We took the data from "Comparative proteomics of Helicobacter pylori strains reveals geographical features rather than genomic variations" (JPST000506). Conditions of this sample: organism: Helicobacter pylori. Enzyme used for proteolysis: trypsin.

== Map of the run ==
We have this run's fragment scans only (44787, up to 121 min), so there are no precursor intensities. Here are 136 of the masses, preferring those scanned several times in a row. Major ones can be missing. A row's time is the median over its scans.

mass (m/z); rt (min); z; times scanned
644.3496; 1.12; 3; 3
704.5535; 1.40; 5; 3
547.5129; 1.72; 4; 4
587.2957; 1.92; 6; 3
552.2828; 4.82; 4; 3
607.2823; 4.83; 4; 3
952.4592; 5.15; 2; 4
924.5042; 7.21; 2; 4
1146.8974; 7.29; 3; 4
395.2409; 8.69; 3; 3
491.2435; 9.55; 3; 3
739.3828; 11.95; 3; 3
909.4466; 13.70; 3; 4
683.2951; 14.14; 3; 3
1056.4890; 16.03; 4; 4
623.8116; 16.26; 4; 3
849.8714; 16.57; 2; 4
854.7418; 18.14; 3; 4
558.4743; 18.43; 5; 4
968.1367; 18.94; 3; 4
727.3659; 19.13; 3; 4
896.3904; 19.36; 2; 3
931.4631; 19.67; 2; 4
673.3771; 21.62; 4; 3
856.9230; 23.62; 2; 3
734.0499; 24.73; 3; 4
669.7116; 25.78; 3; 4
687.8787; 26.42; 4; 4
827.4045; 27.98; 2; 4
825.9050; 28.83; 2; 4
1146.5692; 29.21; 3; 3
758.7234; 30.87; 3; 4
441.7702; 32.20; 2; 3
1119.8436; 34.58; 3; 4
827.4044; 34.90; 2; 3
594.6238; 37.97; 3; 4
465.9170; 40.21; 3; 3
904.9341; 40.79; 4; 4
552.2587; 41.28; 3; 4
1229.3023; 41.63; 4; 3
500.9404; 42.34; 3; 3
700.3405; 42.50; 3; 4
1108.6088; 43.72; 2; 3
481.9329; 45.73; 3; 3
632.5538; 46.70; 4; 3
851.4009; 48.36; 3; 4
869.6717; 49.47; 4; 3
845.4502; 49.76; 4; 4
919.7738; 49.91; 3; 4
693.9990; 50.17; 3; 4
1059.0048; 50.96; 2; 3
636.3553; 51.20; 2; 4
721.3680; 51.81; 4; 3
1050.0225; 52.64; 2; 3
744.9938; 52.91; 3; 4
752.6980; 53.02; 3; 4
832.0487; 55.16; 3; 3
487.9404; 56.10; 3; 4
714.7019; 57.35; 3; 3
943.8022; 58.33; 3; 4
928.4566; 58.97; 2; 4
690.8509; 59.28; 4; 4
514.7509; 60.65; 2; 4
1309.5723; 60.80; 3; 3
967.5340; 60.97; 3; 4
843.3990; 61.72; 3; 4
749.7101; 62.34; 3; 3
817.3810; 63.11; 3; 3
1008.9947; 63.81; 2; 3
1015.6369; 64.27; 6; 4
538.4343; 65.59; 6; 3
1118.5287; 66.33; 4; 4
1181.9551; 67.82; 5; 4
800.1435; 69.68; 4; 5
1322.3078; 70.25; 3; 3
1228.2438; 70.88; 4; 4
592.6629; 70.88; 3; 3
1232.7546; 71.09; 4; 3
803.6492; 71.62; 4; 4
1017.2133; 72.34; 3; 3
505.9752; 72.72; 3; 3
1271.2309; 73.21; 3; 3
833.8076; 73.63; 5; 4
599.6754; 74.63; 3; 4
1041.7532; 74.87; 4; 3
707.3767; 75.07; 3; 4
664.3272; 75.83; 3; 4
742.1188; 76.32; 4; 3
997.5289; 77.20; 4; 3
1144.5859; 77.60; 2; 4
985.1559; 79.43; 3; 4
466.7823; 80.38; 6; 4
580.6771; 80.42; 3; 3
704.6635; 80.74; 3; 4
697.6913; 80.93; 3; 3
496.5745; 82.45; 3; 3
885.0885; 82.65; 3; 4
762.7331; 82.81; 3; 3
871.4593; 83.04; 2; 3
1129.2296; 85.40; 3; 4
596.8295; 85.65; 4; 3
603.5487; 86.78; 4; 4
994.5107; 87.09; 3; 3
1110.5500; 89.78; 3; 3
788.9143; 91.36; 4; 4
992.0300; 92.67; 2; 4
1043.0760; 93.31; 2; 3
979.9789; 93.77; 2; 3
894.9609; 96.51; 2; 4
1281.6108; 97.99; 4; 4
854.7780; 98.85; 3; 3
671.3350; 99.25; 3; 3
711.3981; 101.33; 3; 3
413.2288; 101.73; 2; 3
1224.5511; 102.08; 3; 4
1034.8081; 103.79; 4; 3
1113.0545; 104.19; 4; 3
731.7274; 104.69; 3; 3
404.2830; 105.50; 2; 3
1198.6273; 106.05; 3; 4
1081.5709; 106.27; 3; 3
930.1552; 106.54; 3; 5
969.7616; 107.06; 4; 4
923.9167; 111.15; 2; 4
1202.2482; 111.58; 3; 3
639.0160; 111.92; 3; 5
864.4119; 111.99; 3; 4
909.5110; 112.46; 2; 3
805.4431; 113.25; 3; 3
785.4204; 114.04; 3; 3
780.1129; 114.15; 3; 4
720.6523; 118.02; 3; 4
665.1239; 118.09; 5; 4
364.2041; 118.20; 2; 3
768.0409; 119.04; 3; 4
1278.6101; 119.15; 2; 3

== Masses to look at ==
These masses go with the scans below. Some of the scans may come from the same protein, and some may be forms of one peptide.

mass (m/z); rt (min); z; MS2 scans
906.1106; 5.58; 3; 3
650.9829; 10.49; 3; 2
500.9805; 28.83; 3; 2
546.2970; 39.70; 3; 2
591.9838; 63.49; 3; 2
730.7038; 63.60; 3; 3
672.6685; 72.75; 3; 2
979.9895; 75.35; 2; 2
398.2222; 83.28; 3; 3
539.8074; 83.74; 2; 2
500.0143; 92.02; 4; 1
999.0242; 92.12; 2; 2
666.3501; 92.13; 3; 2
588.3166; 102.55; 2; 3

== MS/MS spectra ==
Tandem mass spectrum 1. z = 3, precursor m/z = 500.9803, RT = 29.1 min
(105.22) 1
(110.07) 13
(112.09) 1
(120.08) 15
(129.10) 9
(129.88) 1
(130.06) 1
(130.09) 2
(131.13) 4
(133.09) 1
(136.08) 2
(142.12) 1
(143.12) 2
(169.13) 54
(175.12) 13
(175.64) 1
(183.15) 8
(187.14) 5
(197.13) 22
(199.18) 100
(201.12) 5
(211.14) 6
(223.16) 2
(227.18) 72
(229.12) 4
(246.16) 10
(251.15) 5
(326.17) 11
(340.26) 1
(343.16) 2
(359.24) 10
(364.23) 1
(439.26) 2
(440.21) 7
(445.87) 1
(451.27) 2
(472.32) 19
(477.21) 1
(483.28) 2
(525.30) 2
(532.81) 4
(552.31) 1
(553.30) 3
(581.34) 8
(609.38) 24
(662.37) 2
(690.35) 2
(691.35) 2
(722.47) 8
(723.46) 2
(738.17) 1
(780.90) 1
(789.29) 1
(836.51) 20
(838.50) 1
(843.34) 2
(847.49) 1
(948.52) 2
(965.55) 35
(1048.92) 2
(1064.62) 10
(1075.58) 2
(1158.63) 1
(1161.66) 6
Sequence: LLLPVENLHLIAR
Probability: 0.99
Protein: Transcription-repair-coupling factor (mfd, A0A7K1NZH9)
Matched peaks:
y1 175.12
y2 246.16
y3 359.24
y4 472.32
y5 609.38
y6 722.47
y7 836.51
y8 965.55
y8^2 483.28
y9 1064.62
y9^2 532.81
y10 1161.66
y10^2 581.34
b2 227.18
b3 340.26
y8-NH3 948.52
a2 199.18
int. PV-CO 169.13
int. LP-CO 183.15
int. PV 197.13
int. VE-CO 201.12
int. LP 211.14
int. LH-CO 223.16
int. VE 229.12
int. LH 251.15
int. PVE 326.17
int. VEN 343.16
int. LHL 364.23
int. LPVE 439.26
int. PVEN 440.21
int. PVENL 553.30
H immonium 110.07
R-NH3 immonium 112.09

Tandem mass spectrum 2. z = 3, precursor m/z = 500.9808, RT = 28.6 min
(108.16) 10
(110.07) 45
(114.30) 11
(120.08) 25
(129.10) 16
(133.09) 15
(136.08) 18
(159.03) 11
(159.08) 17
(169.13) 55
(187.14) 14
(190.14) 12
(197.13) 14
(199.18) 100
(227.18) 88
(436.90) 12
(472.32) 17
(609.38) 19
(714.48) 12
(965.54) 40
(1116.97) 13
The same precursor as scan 1. Shared peaks include that scan's b2, y4, y5 and y8.
Sequence: LLLPVENLHLIAR
Probability: 0.90
Protein: Transcription-repair-coupling factor (mfd, A0A7K1NZH9)
Matched peaks:
y4 472.32
y5 609.38
y8 965.54
b2 227.18
a2 199.18
int. PV-CO 169.13
int. PV 197.13
H immonium 110.07

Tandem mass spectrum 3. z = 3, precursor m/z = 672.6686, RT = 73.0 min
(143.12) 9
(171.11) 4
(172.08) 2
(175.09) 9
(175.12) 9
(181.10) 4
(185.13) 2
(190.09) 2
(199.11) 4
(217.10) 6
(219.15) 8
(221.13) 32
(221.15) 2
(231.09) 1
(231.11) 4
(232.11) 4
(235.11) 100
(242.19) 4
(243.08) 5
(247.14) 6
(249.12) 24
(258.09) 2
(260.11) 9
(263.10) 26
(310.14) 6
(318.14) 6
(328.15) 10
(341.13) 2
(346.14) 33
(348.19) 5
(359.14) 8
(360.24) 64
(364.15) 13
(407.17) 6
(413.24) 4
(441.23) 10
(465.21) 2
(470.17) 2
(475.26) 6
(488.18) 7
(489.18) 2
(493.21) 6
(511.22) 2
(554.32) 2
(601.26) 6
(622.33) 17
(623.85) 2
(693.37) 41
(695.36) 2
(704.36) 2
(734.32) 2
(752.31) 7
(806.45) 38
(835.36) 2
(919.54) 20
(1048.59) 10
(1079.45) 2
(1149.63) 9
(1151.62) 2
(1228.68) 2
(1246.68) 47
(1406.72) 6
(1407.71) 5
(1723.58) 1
Sequence: DFTFVC(+57.02)PTEIIAFDK(+57.02)R
Probability: 0.90
Protein: Alkyl hydroperoxide reductase C (ahpC, P21762)
Matched peaks:
y1 175.12
y2 360.24
y3 475.26
y4 622.33
y5 693.37
y6 806.45
y7 919.54
y8 1048.59
y9 1149.63
y10 1246.68
y10^2 623.85
y11 1406.72
b2 263.10
b3 364.15
b4 511.22
y10-H2O 1228.68
b3-H2O 346.14
b4-H2O 493.21
b6-H2O 752.31
b9-H2O 1079.45
a2 235.11
int. PT-CO 171.11
int. PT-H2O 181.10
int. IA 185.13
int. PT 199.11
int. FV-CO 219.15
int. FT-CO 221.13
int. FT-H2O 231.11
int. VC(+57.02)-CO 232.11
int. FV 247.14
int. FT 249.12
int. C(+57.02)P 258.09
int. VC(+57.02) 260.11
int. C(+57.02)PT-H2O 341.13
int. TFV 348.19
int. C(+57.02)PT 359.14
int. FVC(+57.02) 407.17
int. PTEI 441.23
int. C(+57.02)PTE 488.18
int. PTEII 554.32

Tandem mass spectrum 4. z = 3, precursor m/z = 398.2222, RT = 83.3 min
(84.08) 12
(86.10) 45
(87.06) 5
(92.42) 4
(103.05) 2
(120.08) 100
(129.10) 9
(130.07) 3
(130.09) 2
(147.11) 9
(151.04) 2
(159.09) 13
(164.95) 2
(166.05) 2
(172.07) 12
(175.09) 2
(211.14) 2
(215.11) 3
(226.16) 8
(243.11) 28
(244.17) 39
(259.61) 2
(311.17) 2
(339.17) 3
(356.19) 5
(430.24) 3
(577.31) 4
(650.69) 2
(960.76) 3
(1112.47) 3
Sequence: NGAILFFWPK
Probability: 0.99
Protein: Alkyl hydroperoxide reductase C (ahpC, P21762)
Matched peaks:
y1 147.11
y2 244.17
y3 430.24
y4 577.31
b2 172.07
b3 243.11
b4 356.19
y1-H2O 129.10
y1-NH3 130.09
y2-H2O 226.16
b4-NH3 339.17
a1 87.06
a3 215.11
K-NH3 immonium 84.08
L/I immonium 86.10
F immonium 120.08
W immonium 159.09

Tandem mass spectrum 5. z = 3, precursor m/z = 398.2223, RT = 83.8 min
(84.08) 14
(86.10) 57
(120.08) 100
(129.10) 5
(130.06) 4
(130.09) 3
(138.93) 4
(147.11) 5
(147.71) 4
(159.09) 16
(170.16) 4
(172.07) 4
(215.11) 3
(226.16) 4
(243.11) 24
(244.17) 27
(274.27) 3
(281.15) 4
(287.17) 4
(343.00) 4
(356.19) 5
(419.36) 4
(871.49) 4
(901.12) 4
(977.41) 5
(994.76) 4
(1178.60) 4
Same precursor as scan 4. The peaks in common include that scan's b2, b3, b4, y1 and y2.
Sequence: NGAILFFWPK
Probability: 0.99
Protein: Alkyl hydroperoxide reductase C (ahpC, P21762)
Matched peaks:
y1 147.11
y2 244.17
b2 172.07
b3 243.11
b4 356.19
y1-H2O 129.10
y1-NH3 130.09
y2-H2O 226.16
a3 215.11
K-NH3 immonium 84.08
L/I immonium 86.10
F immonium 120.08
W immonium 159.09

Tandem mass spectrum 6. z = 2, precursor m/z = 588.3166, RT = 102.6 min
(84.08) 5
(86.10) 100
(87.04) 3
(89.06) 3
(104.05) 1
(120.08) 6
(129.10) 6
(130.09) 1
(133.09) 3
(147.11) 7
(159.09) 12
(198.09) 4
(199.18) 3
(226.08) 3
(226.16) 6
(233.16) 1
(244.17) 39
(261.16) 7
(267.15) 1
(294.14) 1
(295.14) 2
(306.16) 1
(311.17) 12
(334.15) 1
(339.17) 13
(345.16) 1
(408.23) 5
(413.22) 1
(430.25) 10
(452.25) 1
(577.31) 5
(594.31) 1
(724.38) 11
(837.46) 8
Compared with scan 4, this peptide measures about 17.03 Da lighter. Shared peaks include scan 4's y1, y2, y3 and y4. Moved by the same mass: that scan's b3 to 226.08, b4 to 339.17.
Sequence: N(-17.03)GAILFFWPK
Probability: 0.70
Protein: Alkyl hydroperoxide reductase C (ahpC, P21762), if the peptide is right
Matched peaks:
y1 147.11
y2 244.17
y3 430.25
y4 577.31
y5 724.38
y6 837.46
b3 226.08
b4 339.17
b5 452.25
y1-H2O 129.10
y1-NH3 130.09
y2-H2O 226.16
y3-NH3 413.22
a3 198.09
a4 311.17
int. LF-CO 233.16
int. LF 261.16
int. FF-CO 267.15
int. FF 295.14
int. LFF 408.23
int. LFFW 594.31
K-NH3 immonium 84.08
L/I immonium 86.10
F immonium 120.08
W immonium 159.09

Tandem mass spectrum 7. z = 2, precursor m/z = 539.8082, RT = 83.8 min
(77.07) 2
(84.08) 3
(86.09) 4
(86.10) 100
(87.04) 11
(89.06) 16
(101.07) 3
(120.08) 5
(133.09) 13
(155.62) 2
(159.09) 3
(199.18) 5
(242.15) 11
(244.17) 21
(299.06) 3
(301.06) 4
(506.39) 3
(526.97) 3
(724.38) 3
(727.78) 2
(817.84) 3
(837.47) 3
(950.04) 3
Sequence: GAILFFWPK
Probability: 0.50
Protein: Alkyl hydroperoxide reductase C (ahpC, P21762), if the peptide is right
Matched peaks:
y2 244.17
y5 724.38
y6 837.47
b3 242.15
a2 101.07
K-NH3 immonium 84.08
L/I immonium 86.10
F immonium 120.08
W immonium 159.09

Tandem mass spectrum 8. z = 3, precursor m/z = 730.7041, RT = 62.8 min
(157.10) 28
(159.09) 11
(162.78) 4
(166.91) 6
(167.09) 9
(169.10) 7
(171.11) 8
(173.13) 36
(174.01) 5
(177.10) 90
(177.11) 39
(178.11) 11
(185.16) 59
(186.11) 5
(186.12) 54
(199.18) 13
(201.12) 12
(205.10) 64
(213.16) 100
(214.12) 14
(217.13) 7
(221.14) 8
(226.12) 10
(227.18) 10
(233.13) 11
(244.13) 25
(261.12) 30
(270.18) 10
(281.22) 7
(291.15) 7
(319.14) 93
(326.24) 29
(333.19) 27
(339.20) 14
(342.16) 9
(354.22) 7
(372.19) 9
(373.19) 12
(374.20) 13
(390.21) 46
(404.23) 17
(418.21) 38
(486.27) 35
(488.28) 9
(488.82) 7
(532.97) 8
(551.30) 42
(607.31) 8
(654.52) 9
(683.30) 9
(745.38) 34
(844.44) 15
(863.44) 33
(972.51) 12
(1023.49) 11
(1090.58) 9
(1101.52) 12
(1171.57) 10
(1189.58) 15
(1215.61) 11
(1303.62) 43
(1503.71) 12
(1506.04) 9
Sequence: GFNVIGVSIDSEQVH(+57.02)FAWK
Probability: 0.90
Protein: Alkyl hydroperoxide reductase C (ahpC, P21762)
Matched peaks:
y2 333.19
y3 404.23
y4 551.30
y5 745.38
y5^2 373.19
y6 844.44
y7 972.51
y10 1303.62
y12 1503.71
b2 205.10
b3 319.14
b4 418.21
y9-NH3 1171.57
a2 177.10
a3 291.15
a4 390.21
int. GVS-H2O 226.12
int. GVS 244.13
int. VIG 270.18
W immonium 159.09
a2 iso1 178.11

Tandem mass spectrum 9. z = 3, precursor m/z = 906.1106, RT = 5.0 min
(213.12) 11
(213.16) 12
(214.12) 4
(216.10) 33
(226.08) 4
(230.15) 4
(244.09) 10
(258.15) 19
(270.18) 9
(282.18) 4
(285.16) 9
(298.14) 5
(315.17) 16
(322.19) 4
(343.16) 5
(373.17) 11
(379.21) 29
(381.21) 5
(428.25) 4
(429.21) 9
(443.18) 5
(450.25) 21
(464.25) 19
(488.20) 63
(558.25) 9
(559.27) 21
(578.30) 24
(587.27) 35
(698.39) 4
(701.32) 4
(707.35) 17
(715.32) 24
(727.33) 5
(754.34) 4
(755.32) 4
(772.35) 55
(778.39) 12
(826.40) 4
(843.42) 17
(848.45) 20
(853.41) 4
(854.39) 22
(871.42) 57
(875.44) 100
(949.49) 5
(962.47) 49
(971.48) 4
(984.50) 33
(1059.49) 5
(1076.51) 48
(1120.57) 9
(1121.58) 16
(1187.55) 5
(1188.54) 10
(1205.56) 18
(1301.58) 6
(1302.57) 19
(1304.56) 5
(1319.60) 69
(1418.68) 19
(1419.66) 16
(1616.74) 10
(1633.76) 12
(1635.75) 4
Sequence: not identified

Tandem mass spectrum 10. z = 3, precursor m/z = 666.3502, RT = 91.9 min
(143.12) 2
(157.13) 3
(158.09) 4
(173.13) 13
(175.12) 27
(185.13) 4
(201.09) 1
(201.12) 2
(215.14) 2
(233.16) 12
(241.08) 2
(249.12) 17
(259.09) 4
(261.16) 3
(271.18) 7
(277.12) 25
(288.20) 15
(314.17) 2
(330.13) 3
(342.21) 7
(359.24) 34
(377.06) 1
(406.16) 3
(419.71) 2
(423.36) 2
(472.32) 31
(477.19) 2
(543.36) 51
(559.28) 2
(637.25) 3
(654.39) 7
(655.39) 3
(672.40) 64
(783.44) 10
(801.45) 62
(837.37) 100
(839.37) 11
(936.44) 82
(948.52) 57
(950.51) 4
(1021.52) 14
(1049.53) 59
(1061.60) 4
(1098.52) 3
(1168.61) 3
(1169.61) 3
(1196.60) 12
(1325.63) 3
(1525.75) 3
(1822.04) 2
Sequence: SISRDYDVLFEEAIALR
Probability: 0.99
Protein: Alkyl hydroperoxide reductase C (ahpC, P21762)
Matched peaks:
y1 175.12
y2 288.20
y3 359.24
y4 472.32
y5 543.36
y6 672.40
y7 801.45
y8 948.52
y9 1061.60
b2 201.12
b5 559.28
b7 837.37
b8 936.44
b9 1049.53
b10 1196.60
b11 1325.63
y1-NH3 158.09
y2-NH3 271.18
y3-NH3 342.21
y6-H2O 654.39
y7-H2O 783.44
a2 173.13
a9 1021.52
int. AI-CO 157.13
int. AI 185.13
int. EA 201.09
int. LF-CO 233.16
int. EE-H2O 241.08
int. FE-CO 249.12
int. EE 259.09
int. LF 261.16
int. FE 277.12
int. EAI 314.17
int. EEA 330.13
int. FEE 406.16
int. FEEA 477.19

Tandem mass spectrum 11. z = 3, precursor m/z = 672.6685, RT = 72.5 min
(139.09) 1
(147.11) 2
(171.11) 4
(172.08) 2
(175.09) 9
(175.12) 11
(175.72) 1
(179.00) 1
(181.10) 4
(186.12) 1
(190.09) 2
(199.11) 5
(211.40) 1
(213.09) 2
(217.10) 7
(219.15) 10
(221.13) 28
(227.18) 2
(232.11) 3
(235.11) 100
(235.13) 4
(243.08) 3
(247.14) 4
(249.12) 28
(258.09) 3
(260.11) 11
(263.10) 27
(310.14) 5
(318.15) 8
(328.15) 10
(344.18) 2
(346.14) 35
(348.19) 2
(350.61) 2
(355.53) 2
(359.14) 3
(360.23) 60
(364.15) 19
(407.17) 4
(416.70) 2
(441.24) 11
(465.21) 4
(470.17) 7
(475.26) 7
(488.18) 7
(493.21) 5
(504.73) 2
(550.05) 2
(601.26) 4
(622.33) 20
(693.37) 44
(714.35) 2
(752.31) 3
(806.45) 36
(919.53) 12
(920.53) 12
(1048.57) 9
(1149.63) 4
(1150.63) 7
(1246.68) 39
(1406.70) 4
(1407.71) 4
Same precursor as scan 3. The peaks in common include that scan's y4, y5, y6, y7, y8, y9, y10 and y11.
Sequence: DFTFVC(+57.02)PTEIIAFDK(+57.02)R
Probability: 0.90
Protein: Alkyl hydroperoxide reductase C (ahpC, P21762)
Matched peaks:
y1 175.12
y2 360.23
y3 475.26
y4 622.33
y5 693.37
y6 806.45
y7 919.53
y8 1048.57
y9 1149.63
y10 1246.68
y11 1406.70
b2 263.10
b3 364.15
b3-H2O 346.14
b4-H2O 493.21
b6-H2O 752.31
a2 235.11
int. PT-CO 171.11
int. PT-H2O 181.10
int. PT 199.11
int. FV-CO 219.15
int. FT-CO 221.13
int. II 227.18
int. VC(+57.02)-CO 232.11
int. FV 247.14
int. FT 249.12
int. C(+57.02)P 258.09
int. VC(+57.02) 260.11
int. PTE-H2O 310.14
int. PTE 328.15
int. TEI 344.18
int. TFV 348.19
int. C(+57.02)PT 359.14
int. FVC(+57.02) 407.17
int. PTEI 441.24
int. C(+57.02)PTE 488.18
y7 iso1 920.53
y11 iso1 1407.71

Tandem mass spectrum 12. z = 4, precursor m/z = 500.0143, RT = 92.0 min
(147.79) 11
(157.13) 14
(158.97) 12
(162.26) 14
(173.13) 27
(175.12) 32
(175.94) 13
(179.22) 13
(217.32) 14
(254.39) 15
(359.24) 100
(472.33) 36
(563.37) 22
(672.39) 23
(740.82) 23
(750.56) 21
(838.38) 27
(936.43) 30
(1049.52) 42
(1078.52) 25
The same neutral mass as scan 10, in a different charge state and at about the same time. Recurring here: that scan's b8, b9, y1, y3 and y4.
Sequence: SISRDYDVLFEEAIALR
Probability: 0.90
Protein: Alkyl hydroperoxide reductase C (ahpC, P21762)
Matched peaks:
y1 175.12
y3 359.24
y4 472.33
b8 936.43
b9 1049.52
a2 173.13

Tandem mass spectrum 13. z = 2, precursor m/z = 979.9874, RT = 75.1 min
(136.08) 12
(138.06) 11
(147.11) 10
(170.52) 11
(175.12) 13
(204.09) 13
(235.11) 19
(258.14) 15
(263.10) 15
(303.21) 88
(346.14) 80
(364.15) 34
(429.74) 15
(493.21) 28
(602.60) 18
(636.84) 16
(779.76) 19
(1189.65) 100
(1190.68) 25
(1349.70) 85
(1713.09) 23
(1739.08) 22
Compared with scan 11, the neutral mass is about 57.02 Da lighter. The peaks in common include that scan's b2, b3 and y1. Shifted by that mass: that scan's y2 to 303.21, y10 to 1189.65, y11 to 1349.70.
Sequence: DFTFVC(+57.02)PTEIIAFDKR
Probability: 0.90
Protein: Alkyl hydroperoxide reductase C (ahpC, P21762)
Matched peaks:
y1 175.12
y2 303.21
y10 1189.65
y11 1349.70
b2 263.10
b3 364.15
b3-H2O 346.14
b4-H2O 493.21
a2 235.11

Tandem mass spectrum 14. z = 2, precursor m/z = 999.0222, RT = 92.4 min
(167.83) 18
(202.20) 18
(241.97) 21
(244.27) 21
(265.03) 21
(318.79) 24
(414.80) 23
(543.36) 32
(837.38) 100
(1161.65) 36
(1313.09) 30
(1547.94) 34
Sequence: SISRDYDVLFEEAIALR
Probability: 0.60
Protein: Alkyl hydroperoxide reductase C (ahpC, P21762), if the peptide is right
Matched peaks:
y5 543.36
b7 837.38

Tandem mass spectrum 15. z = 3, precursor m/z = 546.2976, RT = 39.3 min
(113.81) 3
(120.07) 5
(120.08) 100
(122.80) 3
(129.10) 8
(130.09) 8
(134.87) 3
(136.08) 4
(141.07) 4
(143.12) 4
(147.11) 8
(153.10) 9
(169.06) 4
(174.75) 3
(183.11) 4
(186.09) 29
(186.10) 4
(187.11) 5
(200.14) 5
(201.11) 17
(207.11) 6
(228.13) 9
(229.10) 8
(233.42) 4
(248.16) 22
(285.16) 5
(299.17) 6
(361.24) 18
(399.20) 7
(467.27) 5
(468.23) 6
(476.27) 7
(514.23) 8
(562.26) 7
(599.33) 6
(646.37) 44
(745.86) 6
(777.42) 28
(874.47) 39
Sequence: GGIGQVTFPMVADITK at M+3
Probability: 0.99
Protein: Alkyl hydroperoxide reductase C (ahpC, P21762)
Matched peaks:
y1 147.11
y2 248.16
y3 361.24
y4 476.27
y6 646.37
y7 777.42
y8 874.47
b3 228.13
b4 285.16
y1-H2O 129.10
y1-NH3 130.09
a3 200.14
int. GQ 186.09
int. PM-CO 201.11
int. PM 229.10
int. IGQ 299.17
int. PMVAD 514.23
F immonium 120.08

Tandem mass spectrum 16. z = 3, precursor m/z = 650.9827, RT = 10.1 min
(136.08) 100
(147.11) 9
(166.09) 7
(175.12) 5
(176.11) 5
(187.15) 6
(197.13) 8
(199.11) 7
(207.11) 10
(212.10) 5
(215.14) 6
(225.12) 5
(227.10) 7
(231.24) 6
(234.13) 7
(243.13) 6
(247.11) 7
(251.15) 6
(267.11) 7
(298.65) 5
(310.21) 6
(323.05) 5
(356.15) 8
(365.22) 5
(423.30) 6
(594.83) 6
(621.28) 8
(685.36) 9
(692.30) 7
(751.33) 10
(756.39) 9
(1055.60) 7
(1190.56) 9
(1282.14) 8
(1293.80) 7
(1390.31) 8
Sequence: unidentified

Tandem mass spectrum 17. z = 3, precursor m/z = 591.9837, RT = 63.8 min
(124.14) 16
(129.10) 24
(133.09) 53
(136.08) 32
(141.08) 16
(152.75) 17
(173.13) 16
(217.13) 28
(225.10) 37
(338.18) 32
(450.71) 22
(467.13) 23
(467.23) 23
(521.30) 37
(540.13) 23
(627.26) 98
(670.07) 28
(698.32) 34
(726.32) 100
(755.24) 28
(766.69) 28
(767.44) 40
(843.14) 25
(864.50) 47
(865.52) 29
Sequence: SHIEC(+57.02)VIAPFVLNFK
Probability: 0.99
Protein: Transcription-repair-coupling factor (mfd, A0A7K1NZH9)
Matched peaks:
y4 521.30
y6 767.44
y7 864.50
b2 225.10
b3 338.18
b4 467.23
b5 627.26
b6 726.32
y1-H2O 129.10
a6 698.32

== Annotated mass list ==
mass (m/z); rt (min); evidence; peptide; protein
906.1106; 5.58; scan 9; not assigned; -
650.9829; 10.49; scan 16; not assigned; -
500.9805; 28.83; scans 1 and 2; LLLPVENLHLIAR; mfd
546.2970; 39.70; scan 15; GGIGQVTFPMVADITK at M+3; ahpC
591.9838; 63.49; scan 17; SHIEC(+57.02)VIAPFVLNFK; mfd
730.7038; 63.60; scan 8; GFNVIGVSIDSEQVH(+57.02)FAWK; ahpC
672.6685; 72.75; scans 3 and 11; DFTFVC(+57.02)PTEIIAFDK(+57.02)R; ahpC
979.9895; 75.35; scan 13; DFTFVC(+57.02)PTEIIAFDKR; ahpC
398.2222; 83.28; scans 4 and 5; NGAILFFWPK; ahpC
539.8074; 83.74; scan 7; GAILFFWPK (uncertain); ahpC, if the peptide is right
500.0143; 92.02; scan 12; SISRDYDVLFEEAIALR; ahpC
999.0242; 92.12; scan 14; SISRDYDVLFEEAIALR (uncertain); ahpC, if the peptide is right
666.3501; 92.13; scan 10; SISRDYDVLFEEAIALR; ahpC
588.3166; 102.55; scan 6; N(-17.03)GAILFFWPK (uncertain); ahpC, if the peptide is right

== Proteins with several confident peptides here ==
- Scans 1, 2 and 17: 2 peptides of Transcription-repair-coupling factor (mfd, A0A7K1NZH9). These scans cover residues 319-333 and 403-415 of its 999 residues.
- Scans 3, 4, 5, 8, 10, 11, 12, 13 and 15: 5 peptides of Alkyl hydroperoxide reductase C (ahpC, P21762). These scans cover residues 34-59, 67-85 and 92-124 of its 198 residues. Scans 6, 7 and 14 may belong here too.